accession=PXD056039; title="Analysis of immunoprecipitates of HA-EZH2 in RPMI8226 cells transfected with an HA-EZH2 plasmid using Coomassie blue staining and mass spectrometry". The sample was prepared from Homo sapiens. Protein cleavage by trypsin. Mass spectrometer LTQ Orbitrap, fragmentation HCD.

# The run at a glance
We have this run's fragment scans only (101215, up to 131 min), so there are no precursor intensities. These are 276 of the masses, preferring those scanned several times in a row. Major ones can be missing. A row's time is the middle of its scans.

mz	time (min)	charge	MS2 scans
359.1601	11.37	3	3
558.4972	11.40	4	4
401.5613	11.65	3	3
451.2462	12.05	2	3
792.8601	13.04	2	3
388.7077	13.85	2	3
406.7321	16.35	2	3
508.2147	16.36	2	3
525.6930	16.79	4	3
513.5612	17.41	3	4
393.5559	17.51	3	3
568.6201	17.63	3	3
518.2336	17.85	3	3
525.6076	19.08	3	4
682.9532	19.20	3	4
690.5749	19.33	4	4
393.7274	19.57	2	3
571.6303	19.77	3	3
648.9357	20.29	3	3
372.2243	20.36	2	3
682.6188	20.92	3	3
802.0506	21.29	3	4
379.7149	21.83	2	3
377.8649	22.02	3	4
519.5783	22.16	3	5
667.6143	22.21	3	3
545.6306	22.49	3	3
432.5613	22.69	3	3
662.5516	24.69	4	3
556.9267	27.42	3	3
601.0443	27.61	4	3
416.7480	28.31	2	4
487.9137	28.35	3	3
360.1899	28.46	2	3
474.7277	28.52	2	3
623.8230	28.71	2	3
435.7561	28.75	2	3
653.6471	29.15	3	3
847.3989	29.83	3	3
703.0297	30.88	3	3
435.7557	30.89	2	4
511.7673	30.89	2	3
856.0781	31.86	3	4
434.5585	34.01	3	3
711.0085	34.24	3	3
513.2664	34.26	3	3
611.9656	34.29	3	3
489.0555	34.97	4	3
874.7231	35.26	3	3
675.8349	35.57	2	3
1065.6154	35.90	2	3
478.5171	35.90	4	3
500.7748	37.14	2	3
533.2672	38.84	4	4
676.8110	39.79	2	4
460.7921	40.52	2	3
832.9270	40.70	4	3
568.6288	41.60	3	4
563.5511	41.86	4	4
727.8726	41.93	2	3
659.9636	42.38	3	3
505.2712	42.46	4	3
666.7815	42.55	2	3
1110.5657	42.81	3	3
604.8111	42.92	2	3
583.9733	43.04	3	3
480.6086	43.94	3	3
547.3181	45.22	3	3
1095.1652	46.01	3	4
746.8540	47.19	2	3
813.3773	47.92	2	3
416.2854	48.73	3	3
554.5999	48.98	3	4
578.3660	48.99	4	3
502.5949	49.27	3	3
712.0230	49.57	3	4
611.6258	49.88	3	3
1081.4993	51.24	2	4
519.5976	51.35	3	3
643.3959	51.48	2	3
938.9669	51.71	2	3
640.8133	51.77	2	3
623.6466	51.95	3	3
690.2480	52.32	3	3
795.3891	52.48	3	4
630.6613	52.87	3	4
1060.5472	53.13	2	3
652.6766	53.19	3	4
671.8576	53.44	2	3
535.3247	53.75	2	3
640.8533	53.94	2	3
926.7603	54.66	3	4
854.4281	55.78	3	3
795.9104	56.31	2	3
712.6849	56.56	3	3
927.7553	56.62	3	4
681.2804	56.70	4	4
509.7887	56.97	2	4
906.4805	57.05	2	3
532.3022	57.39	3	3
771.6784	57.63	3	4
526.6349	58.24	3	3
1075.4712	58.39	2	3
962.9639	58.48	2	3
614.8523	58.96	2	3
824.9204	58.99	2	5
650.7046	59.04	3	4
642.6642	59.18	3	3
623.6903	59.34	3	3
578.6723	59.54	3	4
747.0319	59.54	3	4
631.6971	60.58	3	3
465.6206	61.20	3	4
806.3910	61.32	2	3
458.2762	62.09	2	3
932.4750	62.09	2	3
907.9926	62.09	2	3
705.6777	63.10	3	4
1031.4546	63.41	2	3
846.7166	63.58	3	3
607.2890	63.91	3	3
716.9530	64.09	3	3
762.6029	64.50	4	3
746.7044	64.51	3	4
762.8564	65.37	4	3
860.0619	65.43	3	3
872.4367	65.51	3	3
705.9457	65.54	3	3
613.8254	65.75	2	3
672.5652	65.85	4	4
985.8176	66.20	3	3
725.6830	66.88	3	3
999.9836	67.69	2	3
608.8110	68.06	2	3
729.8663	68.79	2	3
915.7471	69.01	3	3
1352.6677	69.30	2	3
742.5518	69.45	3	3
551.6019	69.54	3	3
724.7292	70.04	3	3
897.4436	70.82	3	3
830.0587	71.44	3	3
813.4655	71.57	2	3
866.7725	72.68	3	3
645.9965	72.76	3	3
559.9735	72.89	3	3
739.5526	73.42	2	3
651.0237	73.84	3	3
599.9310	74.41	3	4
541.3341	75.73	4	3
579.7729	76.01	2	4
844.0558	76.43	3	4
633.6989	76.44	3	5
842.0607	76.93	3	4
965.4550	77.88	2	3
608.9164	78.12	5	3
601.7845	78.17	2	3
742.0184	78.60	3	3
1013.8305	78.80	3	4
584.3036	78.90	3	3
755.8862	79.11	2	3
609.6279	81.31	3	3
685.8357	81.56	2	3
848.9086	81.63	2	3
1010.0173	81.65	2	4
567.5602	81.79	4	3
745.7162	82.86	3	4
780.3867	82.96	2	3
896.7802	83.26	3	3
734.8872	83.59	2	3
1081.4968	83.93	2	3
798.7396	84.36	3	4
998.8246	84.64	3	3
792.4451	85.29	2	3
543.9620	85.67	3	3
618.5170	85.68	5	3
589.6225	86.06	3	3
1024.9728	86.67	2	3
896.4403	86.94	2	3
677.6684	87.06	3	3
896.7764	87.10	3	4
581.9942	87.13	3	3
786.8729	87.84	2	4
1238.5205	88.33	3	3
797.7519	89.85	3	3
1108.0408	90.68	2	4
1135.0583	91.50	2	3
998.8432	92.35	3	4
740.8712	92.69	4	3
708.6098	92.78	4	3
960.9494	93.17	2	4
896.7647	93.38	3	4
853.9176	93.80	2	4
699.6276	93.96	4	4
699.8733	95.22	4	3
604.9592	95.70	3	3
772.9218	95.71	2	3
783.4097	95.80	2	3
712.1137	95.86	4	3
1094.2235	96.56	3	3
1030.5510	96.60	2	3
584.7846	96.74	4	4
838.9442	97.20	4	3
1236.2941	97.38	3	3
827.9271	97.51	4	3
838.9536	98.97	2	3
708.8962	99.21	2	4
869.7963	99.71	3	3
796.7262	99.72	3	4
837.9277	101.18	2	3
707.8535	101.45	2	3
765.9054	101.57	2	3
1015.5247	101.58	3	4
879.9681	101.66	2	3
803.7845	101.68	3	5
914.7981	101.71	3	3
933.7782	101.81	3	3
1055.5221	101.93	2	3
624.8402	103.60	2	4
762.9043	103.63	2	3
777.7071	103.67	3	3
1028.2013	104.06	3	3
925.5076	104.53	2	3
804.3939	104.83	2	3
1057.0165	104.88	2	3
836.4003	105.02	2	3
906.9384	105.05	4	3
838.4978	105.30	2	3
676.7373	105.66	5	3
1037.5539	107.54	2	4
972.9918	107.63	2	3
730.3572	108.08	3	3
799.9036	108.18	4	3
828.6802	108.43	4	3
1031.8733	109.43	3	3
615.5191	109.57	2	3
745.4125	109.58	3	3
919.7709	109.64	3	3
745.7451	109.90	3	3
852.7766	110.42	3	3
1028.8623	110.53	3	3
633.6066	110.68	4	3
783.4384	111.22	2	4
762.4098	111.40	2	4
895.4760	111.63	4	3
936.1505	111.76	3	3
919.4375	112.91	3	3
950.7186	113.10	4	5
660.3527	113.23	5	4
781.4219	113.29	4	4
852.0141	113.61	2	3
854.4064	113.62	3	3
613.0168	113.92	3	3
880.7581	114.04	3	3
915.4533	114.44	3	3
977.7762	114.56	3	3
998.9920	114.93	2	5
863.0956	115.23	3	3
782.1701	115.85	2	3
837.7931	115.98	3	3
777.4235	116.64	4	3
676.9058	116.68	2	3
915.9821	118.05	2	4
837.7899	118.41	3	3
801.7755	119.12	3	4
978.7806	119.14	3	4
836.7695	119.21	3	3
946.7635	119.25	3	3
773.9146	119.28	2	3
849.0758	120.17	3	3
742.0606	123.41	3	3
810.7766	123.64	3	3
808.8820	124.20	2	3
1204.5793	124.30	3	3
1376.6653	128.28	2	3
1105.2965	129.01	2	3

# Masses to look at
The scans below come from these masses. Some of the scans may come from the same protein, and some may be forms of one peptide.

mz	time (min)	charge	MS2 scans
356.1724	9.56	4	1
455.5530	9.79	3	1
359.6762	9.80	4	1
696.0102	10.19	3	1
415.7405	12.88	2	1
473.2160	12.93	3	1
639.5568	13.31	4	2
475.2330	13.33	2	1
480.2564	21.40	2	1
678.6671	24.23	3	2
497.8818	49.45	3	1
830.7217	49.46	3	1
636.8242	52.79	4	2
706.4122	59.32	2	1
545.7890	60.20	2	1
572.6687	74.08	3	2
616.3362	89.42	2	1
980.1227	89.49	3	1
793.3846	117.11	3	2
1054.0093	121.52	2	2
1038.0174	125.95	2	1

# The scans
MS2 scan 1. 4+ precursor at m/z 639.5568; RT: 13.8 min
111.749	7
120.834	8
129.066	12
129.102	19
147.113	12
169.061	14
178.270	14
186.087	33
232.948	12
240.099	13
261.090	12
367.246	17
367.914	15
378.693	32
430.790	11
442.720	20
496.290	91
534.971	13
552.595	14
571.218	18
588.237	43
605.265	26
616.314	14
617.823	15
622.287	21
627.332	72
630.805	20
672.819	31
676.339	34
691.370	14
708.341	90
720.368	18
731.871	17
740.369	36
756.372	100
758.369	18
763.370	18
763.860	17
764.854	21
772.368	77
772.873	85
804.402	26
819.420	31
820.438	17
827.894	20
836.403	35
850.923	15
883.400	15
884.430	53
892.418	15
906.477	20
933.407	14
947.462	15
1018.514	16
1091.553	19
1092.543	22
Possible identities: {"RPLEMEQQQAYRPEM(ox)KTEM(ox)K": "90%"}
Marked peaks: y_1-H2O = 129.102, y_1 = 147.113, int. EM = 261.090, b_3 = 367.246, b_6^2 = 378.693, b_7^2 = 442.720, b_4 = 496.290, b_5 = 627.332, y_10^2 = 672.819, y_11-CH4SO^2 = 676.339, y_11^2 = 708.341, y_12-CH4SO^2 = 740.369, b_6 = 756.372, y_12-H2O^2 = 763.370, y_12-NH3^2 = 763.860, y_12^2 = 772.368, y_12^2 isotope = 772.873, y_13-CH4SO^2 = 804.402, y_13-NH3^2 = 827.894, y_13^2 = 836.403, b_7 = 884.430

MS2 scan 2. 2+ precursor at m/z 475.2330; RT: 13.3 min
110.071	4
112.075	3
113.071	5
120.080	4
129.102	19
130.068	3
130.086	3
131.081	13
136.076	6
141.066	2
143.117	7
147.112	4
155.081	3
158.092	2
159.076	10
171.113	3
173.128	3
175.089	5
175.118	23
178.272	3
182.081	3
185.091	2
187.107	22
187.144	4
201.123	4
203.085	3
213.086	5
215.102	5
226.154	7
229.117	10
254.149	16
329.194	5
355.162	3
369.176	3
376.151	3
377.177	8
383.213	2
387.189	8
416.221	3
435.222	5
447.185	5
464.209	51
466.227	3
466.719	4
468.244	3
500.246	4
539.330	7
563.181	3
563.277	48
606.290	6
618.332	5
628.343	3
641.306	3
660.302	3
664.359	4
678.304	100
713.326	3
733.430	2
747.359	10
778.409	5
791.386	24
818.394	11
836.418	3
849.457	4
Possible identities: {"GTIDVSSDR": "99%"}
Marked peaks: a_2 = 131.081, b_2-H2O = 141.066, y_1-NH3 = 158.092, b_2 = 159.076, y_1 = 175.118, int. VS = 187.107, int. ID-CO = 201.123, int. DV = 215.102, int. ID = 229.117, b_3-H2O = 254.149, b_4-H2O = 369.176, y_3 = 377.177, b_4 = 387.189, y_4-NH3 = 447.185, y_4 = 464.209, precursor-H2O^2 = 466.227, precursor-NH3^2 = 466.719, b_5-H2O = 468.244, y_5 = 563.277, y_6 = 678.304, y_7 = 791.386

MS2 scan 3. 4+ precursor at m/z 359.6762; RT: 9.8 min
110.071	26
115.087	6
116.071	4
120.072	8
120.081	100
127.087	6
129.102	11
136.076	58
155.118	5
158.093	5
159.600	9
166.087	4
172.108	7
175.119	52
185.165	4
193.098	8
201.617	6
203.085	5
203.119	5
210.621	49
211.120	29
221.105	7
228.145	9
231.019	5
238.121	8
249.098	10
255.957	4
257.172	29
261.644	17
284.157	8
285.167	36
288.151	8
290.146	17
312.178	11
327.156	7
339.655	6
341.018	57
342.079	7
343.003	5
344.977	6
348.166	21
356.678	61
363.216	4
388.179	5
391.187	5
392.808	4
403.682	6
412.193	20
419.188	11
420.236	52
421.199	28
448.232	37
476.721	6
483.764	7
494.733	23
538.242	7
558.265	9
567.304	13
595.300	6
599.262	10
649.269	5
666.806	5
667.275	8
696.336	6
Possible identities: {"GR(me)GYFEHREDR": "90%"}
Marked peaks: imm H = 110.071, imm F = 120.081, imm Y = 136.076, y_1-NH3 = 158.093, y_1 = 175.119, b_2-NH3 = 211.120, b_2 = 228.145, y_5^3 = 238.121, a_3 = 257.172, b_3 = 285.167, y_4^2 = 288.151, y_2 = 290.146, y_5-NH3^2 = 348.166, y_5^2 = 356.678, y_6-H2O^2 = 412.193, y_3 = 419.188, a_4 = 420.236, y_6^2 = 421.199, b_4 = 448.232, y_7^2 = 494.733, y_4-NH3 = 558.265, a_5 = 567.304, b_5 = 595.300

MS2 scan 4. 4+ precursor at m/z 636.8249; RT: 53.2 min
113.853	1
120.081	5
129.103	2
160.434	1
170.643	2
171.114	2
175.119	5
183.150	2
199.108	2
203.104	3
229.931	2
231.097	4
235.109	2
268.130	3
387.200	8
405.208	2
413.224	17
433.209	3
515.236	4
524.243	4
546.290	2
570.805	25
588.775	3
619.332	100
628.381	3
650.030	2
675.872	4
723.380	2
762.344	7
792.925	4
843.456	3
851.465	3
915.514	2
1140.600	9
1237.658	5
Possible identities: {"TEM(ox)KQGAPTSFLPPEASQLKPDR": "99%"}
Marked peaks: imm F = 120.081, int. PT-CO = 171.114, y_1 = 175.119, int. PT = 199.108, a_2 = 203.104, b_2 = 231.097, int. SF = 235.109, y_3 = 387.200, y_11^3 = 413.224, int. PTSF = 433.209, b_10-H2O^2 = 515.236, b_10^2 = 524.243, int. PTSFL = 546.290, y_10^2 = 570.805, b_11-H2O^2 = 588.775, y_11^2 = 619.332, y_5 = 628.381, y_12^2 = 675.872, b_7 = 762.344, y_14^2 = 792.925, y_10 = 1140.600, y_11 = 1237.658

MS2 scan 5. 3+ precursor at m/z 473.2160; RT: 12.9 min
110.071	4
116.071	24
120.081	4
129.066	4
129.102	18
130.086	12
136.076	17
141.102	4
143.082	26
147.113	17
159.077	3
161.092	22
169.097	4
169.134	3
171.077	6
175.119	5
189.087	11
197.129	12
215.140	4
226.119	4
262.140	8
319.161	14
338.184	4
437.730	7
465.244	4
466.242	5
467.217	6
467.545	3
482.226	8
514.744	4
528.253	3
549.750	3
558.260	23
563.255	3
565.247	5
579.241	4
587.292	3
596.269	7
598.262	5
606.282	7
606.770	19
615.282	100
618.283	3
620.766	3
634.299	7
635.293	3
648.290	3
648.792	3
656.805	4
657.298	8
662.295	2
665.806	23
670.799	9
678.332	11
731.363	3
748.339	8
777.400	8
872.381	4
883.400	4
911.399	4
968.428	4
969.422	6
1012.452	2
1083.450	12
Possible identities: {"STNSRFENYGDK": "99%"}
Marked peaks: imm F = 120.081, y_1-H2O = 129.102, y_1-NH3 = 130.086, imm Y = 136.076, y_1 = 147.113, a_2 = 161.092, b_2-H2O = 171.077, b_2 = 189.087, y_2 = 262.140, y_3 = 319.161, precursor-H2O^3 = 467.217, precursor-NH3^3 = 467.545, y_4 = 482.226, y_8^2 = 514.744, b_5-H2O = 528.253, y_9-NH3^2 = 549.750, y_9^2 = 558.260, y_5-NH3 = 579.241, y_5 = 596.269, y_10-H2O^2 = 606.282, y_10-NH3^2 = 606.770, y_10^2 = 615.282, y_11-H2O^2 = 656.805, y_11-NH3^2 = 657.298, y_11^2 = 665.806, y_7 = 872.381

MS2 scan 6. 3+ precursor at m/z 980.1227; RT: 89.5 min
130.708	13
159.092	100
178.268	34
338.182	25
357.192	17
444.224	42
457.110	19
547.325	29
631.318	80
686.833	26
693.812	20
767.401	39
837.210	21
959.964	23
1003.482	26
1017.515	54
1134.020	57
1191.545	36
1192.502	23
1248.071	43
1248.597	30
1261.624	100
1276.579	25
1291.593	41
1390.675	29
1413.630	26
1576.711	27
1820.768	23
Possible identities: {"IGWSLDSC(pam)STQLGEEPFSYGYGGTGKK": "40%"}
Marked peaks: imm W = 159.092, b_3 = 357.192, b_4 = 444.224, y_6 = 547.325, y_12^2 = 631.318, y_13-H2O^2 = 686.833, y_8 = 767.401, y_18^2 = 959.964, y_19^2 = 1003.482, y_10 = 1017.515, y_21^2 = 1134.020, y_22^2 = 1191.545, y_23^2 = 1248.071, y_12 = 1261.624, y_24^2 = 1291.593, y_13 = 1390.675, y_15 = 1576.711

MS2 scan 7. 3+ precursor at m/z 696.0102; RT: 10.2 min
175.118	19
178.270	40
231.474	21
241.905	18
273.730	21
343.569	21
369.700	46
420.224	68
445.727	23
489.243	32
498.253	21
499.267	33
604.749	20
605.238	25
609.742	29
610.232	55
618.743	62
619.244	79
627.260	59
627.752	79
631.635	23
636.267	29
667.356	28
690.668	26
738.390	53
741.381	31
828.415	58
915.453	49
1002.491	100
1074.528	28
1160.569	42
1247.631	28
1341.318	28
Possible identities: {"RSPSAPAATSSASSSTSSYKR": "99%"}
Marked peaks: y_1 = 175.118, b_8^2 = 369.700, b_9^2 = 420.224, b_11-H2O^2 = 498.253, b_5 = 499.267, b_7 = 667.356, b_8 = 738.390, y_6 = 741.381, y_7 = 828.415, y_8 = 915.453, y_9 = 1002.491, y_11 = 1160.569

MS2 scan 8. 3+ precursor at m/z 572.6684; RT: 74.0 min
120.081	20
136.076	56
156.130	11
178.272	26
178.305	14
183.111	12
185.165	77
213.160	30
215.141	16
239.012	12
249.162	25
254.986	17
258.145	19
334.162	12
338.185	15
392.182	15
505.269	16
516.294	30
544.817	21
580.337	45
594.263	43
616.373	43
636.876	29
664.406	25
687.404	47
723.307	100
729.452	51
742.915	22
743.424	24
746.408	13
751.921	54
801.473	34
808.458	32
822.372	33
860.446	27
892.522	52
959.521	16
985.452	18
Possible identities: {"VLETLASSLHTLKFR with an M+1 precursor": "99%"}
Marked peaks: imm F = 120.081, a_2 = 185.165, b_2 = 213.160, int. SLH = 338.185, y_9^2 = 544.817, y_10^2 = 580.337, y_11^2 = 636.876, y_5 = 664.406, y_12^2 = 687.404, y_13-H2O^2 = 742.915, y_13^2 = 751.921, y_6 = 801.473, y_14^2 = 808.458

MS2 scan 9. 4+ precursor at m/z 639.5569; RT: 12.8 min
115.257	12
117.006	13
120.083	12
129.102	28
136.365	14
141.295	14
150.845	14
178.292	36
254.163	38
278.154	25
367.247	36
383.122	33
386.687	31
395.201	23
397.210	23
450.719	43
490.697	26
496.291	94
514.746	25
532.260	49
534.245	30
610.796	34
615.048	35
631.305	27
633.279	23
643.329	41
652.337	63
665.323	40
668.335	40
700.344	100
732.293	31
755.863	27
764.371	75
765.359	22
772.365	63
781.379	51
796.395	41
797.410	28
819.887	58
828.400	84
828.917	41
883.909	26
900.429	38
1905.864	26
Possible identities: {"RPLEM(ox)EQQQAYRPEMKTEM(ox)K": "55%", "RPLEM(ox)EQQQAYRPEM(ox)KTEMK": "35%"}
Too few site-determining ions to place the modification firmly.
Marked peaks (first sequence): y_1-H2O = 129.102, b_2 = 254.163, b_3 = 367.247, b_6^2 = 386.687, b_7^2 = 450.719, b_4 = 496.291, b_8^2 = 514.746, b_5 = 643.329, y_5 = 652.337, y_11^2 = 700.344, y_12-NH3^2 = 755.863, y_12^2 = 764.371, b_6 = 772.365, y_13-NH3^2 = 819.887, y_13^2 = 828.400, y_14-NH3^2 = 883.909, b_7 = 900.429

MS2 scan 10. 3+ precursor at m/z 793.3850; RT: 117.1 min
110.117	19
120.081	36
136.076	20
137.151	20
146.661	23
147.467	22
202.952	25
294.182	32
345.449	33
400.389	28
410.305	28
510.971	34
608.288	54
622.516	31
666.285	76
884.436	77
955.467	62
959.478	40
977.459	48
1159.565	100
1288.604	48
Possible identities: {"DRSSGYPLTIEGFAYLW(diox)SGAR": "35%"}
Marked peaks: imm F = 120.081, imm Y = 136.076, y_5 = 608.288, b_6 = 666.285, y_7 = 884.436, y_8 = 955.467, b_9-H2O = 959.478, b_9 = 977.459, y_10 = 1159.565, y_11 = 1288.604

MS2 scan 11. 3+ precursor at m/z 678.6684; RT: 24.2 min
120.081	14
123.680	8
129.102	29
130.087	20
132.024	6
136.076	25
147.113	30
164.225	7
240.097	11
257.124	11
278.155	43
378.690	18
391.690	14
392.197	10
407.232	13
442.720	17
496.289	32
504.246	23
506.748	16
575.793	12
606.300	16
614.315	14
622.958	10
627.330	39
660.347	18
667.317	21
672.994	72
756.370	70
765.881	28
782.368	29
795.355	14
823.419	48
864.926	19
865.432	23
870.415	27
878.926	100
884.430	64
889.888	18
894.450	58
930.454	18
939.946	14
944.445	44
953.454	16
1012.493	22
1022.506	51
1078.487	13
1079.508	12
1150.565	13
Relative to scan 1, the neutral mass is about 521.21 Da lighter. The peaks in common include that scan's b_4, b_5, b_6, b_6^2, b_7, b_7^2 and y_1. Moved by the same mass, divided by the ion's charge: that scan's y_13^2 to 575.793 (y_9^2 here).
Possible identities: {"RPLEMEQQQAYRPEMK": "99%"}
Marked peaks: y_1-H2O = 129.102, y_1-NH3 = 130.087, imm Y = 136.076, y_1 = 147.113, int. QQ = 257.124, y_2 = 278.155, b_6^2 = 378.690, b_7^2 = 442.720, b_4 = 496.289, y_4 = 504.246, b_8^2 = 506.748, y_9^2 = 575.793, b_10^2 = 606.300, b_5 = 627.330, y_5 = 660.347, precursor-NH3^3 = 672.994, b_6 = 756.370, b_12^2 = 765.881, y_6 = 823.419, b_14-NH3^2 = 870.415, b_14^2 = 878.926, b_7 = 884.430, y_7 = 894.450, y_15-H2O^2 = 930.454, b_15^2 = 944.445, b_8 = 1012.493, y_8 = 1022.506, y_9 = 1150.565

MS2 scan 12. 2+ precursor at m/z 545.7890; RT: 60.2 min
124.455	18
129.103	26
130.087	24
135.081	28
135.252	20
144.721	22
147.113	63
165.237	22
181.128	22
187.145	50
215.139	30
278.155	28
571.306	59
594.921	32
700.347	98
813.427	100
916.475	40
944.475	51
Possible identities: {"RLWDELMK": "85%"}
Marked peaks: y_1-H2O = 129.103, y_1-NH3 = 130.087, y_1 = 147.113, y_2 = 278.155, b_4 = 571.306, b_5 = 700.347, b_6 = 813.427, y_7-H2O = 916.475, b_7 = 944.475

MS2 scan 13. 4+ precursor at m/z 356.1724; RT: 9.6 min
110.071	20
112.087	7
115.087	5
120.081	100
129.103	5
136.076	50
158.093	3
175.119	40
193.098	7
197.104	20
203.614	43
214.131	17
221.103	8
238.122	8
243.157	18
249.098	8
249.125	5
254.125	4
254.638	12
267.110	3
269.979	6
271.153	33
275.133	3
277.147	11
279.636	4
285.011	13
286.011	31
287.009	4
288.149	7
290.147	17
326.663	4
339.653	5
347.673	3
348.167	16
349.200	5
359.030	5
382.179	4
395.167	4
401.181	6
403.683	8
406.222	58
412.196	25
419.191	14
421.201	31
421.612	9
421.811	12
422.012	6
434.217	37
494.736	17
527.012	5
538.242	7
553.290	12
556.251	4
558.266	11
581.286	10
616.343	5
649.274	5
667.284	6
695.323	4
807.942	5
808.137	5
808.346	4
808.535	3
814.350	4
Relative to scan 3, the neutral mass is about 14.02 Da lighter. The peaks in common include scan 3's y_1, y_2, y_3, y_4^2, y_5^3, y_6^2 and y_7^2. Shifted by that mass: scan 3's b_2 to 214.131, b_3 to 271.153, b_4 to 434.217, b_5 to 581.286.
Possible identities: {"GRGYFEHREDR": "99%"}
Marked peaks: imm H = 110.071, imm R-NH3 = 112.087, imm F = 120.081, imm Y = 136.076, y_1-NH3 = 158.093, y_1 = 175.119, b_2-NH3 = 197.104, b_2 = 214.131, y_5^3 = 238.122, a_3 = 243.157, int. EH-H2O = 249.098, b_3-NH3 = 254.125, int. EH = 267.110, b_3 = 271.153, y_4-NH3^2 = 279.636, y_4^2 = 288.149, y_2 = 290.147, y_5-H2O^2 = 347.673, y_5-NH3^2 = 348.167, y_3-H2O = 401.181, a_4 = 406.222, y_6-H2O^2 = 412.196, y_3 = 419.191, y_6^2 = 421.201, b_4 = 434.217, y_7^2 = 494.736, int. HRED = 538.242, a_5 = 553.290, y_4-NH3 = 558.266, b_5 = 581.286, y_5-NH3 = 695.323

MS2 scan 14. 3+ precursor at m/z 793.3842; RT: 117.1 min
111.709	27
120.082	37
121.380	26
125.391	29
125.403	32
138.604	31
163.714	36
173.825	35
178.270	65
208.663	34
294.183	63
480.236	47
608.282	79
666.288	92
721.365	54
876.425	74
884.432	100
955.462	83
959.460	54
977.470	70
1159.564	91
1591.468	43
Possible identities: {"DRSSGYPLTIEGFAYLW(diox)SGAR": "35%"}
Marked peaks: imm F = 120.082, b_9-H2O^2 = 480.236, y_5 = 608.282, b_6 = 666.288, y_6 = 721.365, b_8 = 876.425, y_7 = 884.432, y_8 = 955.462, b_9-H2O = 959.460, b_9 = 977.470, y_10 = 1159.564

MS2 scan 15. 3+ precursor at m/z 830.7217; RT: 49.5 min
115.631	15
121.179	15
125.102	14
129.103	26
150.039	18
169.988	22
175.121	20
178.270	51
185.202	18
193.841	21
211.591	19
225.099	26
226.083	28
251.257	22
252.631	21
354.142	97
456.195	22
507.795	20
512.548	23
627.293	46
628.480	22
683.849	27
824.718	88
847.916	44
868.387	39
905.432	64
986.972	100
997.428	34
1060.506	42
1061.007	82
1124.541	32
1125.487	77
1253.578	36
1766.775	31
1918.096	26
Possible identities: {"QNQFYDTQVIKQENE(me)SGYER": "45%", "QNQFYDTQVIKQENESGYE(me)R": "40%"}
Too few site-determining ions to place the modification firmly.
Marked peaks (first sequence): y_1 = 175.121, b_2-H2O = 225.099, b_2-NH3 = 226.083, b_3-NH3 = 354.142, y_10^2 = 627.293, y_11^2 = 683.849, precursor-H2O^3 = 824.718, y_14^2 = 847.916, y_7 = 868.387, y_15^2 = 905.432, y_16^2 = 986.972, y_8 = 997.428, y_17^2 = 1060.506, y_17^2 isotope = 1061.007, y_18^2 = 1124.541, y_9 = 1125.487, y_10 = 1253.578

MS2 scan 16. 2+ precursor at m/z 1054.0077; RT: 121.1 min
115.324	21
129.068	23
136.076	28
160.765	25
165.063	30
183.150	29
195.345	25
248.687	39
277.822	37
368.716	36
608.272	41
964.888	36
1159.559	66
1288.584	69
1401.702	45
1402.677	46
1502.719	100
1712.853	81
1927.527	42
Possible identities: {"SSGYPLTIEGFAYLW(diox)SGAR": "35%"}
Marked peaks: imm Y = 136.076, y_5 = 608.272, y_10 = 1159.559, y_11 = 1288.584, y_12 = 1401.702, y_13 = 1502.719, y_15 = 1712.853

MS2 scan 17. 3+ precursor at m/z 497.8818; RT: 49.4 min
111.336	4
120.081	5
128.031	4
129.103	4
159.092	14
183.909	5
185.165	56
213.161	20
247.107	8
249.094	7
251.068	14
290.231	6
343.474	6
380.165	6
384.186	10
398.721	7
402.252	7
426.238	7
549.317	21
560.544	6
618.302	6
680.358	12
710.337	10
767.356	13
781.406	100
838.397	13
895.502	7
Possible identities: {"TM(ox)SMWAGPDHWR with an M+1 precursor": "65%", "TMSM(ox)WAGPDHWR with an M+1 precursor": "15%"}
Too few site-determining ions to place the modification firmly.
Marked peaks (first sequence): imm W = 159.092, b_2 = 249.094, y_6^2 = 384.186, y_5 = 710.337, y_6 = 767.356, y_7 = 838.397

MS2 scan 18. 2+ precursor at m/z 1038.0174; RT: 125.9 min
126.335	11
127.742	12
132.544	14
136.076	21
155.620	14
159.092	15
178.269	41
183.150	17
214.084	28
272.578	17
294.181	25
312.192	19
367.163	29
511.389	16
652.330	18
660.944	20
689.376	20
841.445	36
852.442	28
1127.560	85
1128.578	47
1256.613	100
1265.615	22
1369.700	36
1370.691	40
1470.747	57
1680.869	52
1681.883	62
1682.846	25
Possible identities: {"SSGYPLTIEGFAYLWSGAR": "90%"}
Marked peaks: imm Y = 136.076, imm W = 159.092, b_3-H2O = 214.084, int. PLT-H2O = 294.181, int. PLT = 312.192, y_6 = 689.376, y_7 = 852.442, y_10 = 1127.560, y_11 = 1256.613, y_12 = 1369.700, y_13 = 1470.747, y_15 = 1680.869, y_15 isotope = 1681.883

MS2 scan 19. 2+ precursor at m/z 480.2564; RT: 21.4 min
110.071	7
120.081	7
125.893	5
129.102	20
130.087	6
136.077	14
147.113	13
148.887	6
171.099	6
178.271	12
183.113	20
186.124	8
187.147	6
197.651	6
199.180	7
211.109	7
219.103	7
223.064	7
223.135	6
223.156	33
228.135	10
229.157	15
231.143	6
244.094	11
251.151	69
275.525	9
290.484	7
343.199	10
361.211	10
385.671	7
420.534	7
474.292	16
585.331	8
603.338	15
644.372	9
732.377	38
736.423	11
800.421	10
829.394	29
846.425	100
Possible identities: {"INEEIS(fo)VK": "90%"}
Marked peaks: y_1-H2O = 129.102, y_1-NH3 = 130.087, y_1 = 147.113, b_2-NH3 = 211.109, b_2 = 228.135, y_2-NH3 = 229.157, int. NE = 244.094, y_3-H2O = 343.199, y_3 = 361.211, y_4 = 474.292, y_5-H2O = 585.331, y_5 = 603.338, y_6 = 732.377, y_7-NH3 = 829.394, y_7 = 846.425

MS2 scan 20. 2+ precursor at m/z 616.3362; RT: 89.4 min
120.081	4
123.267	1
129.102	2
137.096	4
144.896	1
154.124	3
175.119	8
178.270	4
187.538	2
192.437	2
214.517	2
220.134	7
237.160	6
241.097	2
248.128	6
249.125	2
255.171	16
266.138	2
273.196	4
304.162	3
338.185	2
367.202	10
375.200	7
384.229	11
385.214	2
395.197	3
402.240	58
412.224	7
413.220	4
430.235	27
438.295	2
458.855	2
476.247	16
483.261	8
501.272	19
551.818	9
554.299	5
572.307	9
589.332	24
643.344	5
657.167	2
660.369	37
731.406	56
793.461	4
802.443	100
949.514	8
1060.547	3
Possible identities: {"TAEKAAAVGTANK": "75%"}
Marked peaks: y_1-H2O = 129.102, b_4-H2O = 412.224, b_4 = 430.235, b_5-H2O = 483.261, b_5 = 501.272, b_6-H2O = 554.299, b_6 = 572.307, y_6 = 589.332, b_7 = 643.344, y_7 = 660.369, y_8 = 731.406, y_9 = 802.443

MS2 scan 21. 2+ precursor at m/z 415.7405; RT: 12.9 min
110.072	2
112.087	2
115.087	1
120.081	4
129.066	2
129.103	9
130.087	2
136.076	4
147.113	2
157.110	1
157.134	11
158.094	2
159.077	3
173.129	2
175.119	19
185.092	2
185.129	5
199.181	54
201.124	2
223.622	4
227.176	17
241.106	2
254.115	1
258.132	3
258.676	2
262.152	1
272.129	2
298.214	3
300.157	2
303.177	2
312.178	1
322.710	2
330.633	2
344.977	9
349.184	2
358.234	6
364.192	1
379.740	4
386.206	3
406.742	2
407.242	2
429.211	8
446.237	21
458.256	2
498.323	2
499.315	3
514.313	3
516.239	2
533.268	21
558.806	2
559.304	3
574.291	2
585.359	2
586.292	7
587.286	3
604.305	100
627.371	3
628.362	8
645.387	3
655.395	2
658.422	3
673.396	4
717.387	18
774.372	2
Possible identities: {"LLASPSSR": "99%"}
Marked peaks: imm R-NH3 = 112.087, y_1-H2O = 157.110, int. LA-CO = 157.134, y_1-NH3 = 158.094, int. AS = 159.077, y_1 = 175.119, int. SP = 185.092, int. LA = 185.129, a_2 = 199.181, y_4^2 = 223.622, b_2 = 227.176, y_5-H2O^2 = 258.132, y_2 = 262.152, b_3 = 298.214, y_3 = 349.184, y_4-NH3 = 429.211, y_4 = 446.237, y_5-NH3 = 516.239, y_5 = 533.268, y_6-H2O = 586.292, y_6-NH3 = 587.286, y_6 = 604.305, y_7 = 717.387

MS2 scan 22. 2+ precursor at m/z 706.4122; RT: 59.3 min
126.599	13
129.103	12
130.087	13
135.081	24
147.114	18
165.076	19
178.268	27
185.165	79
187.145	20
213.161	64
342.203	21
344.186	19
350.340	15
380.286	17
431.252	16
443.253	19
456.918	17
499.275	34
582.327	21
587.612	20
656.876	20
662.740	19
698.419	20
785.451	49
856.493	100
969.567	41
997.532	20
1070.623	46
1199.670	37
Possible identities: {"VLETLASSLHTLK": "99%"}
Marked peaks: y_1-H2O = 129.103, y_1-NH3 = 130.087, y_1 = 147.114, a_2 = 185.165, b_2 = 213.161, b_3 = 342.203, b_4 = 443.253, y_12^2 = 656.876, y_6 = 698.419, y_7 = 785.451, y_8 = 856.493, y_9 = 969.567, y_10 = 1070.623, y_11 = 1199.670

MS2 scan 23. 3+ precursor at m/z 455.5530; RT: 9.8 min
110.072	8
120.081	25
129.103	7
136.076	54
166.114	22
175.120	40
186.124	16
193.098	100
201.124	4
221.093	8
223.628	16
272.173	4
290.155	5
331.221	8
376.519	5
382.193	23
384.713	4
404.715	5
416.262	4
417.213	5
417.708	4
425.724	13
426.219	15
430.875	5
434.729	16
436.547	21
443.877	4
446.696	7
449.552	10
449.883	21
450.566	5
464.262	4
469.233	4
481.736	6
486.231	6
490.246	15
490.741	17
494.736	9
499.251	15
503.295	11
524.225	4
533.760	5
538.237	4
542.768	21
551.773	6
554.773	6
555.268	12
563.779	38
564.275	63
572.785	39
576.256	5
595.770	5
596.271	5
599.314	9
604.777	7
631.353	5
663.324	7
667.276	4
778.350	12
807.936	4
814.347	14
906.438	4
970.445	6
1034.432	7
Possible identities: {"GYFEHREDRR": "99%"}
Marked peaks: imm H = 110.072, imm F = 120.081, imm Y = 136.076, y_2^2 = 166.114, y_1 = 175.120, a_2 = 193.098, b_2 = 221.093, y_3^2 = 223.628, y_2 = 331.221, y_8^3 = 382.193, y_6-H2O^2 = 425.724, y_6-NH3^2 = 426.219, y_6^2 = 434.729, y_9^3 = 436.547, precursor-H2O^3 = 449.552, precursor-NH3^3 = 449.883, y_7-H2O^2 = 490.246, y_7-NH3^2 = 490.741, y_7^2 = 499.251, int. HRED = 538.237, y_8-H2O^2 = 563.779, y_8-NH3^2 = 564.275, y_8^2 = 572.785, b_9^2 = 595.770, b_9^2 isotope = 596.271, b_8 = 1034.432
Further peaks fit a co-eluting peptide: REEAIHQSQLR/3 at m/z 456.24, with y_3 = 416.262, b_4 = 486.231, y_4 = 503.295, b_5 = 599.314, y_5 = 631.353

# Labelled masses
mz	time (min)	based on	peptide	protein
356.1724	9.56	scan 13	GRGYFEHREDR	HNRNPUL1
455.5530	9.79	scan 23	GYFEHREDRR	HNRNPUL1
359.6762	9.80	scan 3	GR(me)GYFEHREDR	HNRNPUL1
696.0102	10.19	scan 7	RSPSAPAATSSASSSTSSYKR	LRRC41
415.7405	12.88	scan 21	LLASPSSR	NCAPH
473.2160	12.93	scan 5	STNSRFENYGDK	HNRNPUL1
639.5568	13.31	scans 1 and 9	RPLEMEQQQAYRPEM(ox)KTEM(ox)K	HNRNPUL1
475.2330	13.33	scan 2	GTIDVSSDR	LRRC41
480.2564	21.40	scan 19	INEEIS(fo)VK	HNRNPUL1
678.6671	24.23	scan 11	RPLEMEQQQAYRPEMK	HNRNPUL1
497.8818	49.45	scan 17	TM(ox)SMWAGPDHWR with an M+1 precursor (uncertain)	NCAPH, if the peptide is right
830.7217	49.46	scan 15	QNQFYDTQVIKQENE(me)SGYER (site uncertain)	HNRNPUL1
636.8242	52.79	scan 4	TEM(ox)KQGAPTSFLPPEASQLKPDR	HNRNPUL1
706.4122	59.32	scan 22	VLETLASSLHTLK	LRRC41
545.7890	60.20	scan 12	RLWDELMK	LRRC41
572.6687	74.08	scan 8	VLETLASSLHTLKFR with an M+1 precursor	LRRC41
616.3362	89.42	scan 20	TAEKAAAVGTANK (uncertain)	VCL, if the peptide is right
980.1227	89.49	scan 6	IGWSLDSC(pam)STQLGEEPFSYGYGGTGKK (only a guess)	HNRNPUL1, if the peptide is right
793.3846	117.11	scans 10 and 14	DRSSGYPLTIEGFAYLW(diox)SGAR (only a guess)	HNRNPUL1, if the peptide is right
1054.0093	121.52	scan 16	SSGYPLTIEGFAYLW(diox)SGAR (only a guess)	HNRNPUL1, if the peptide is right
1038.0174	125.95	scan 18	SSGYPLTIEGFAYLWSGAR	HNRNPUL1

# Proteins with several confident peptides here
- Scans 1, 3, 4, 5, 9, 11, 13, 15, 18, 19 and 23: 9 peptides of Heterogeneous nuclear ribonucleoprotein U-like protein 1 (HNRNPUL1, Q9BUJ2). These scans cover residues 107-165, 180-191, 229-247, 263-270 and 311-322 of its 856 residues. Scans 6, 10, 14 and 16 may belong here too.
- Scans 2, 7, 8, 12 and 22: 5 peptides of Leucine-rich repeat-containing protein 41 (LRRC41, Q15345). These scans cover residues 105-112, 139-147, 187-201 and 356-376 of its 812 residues.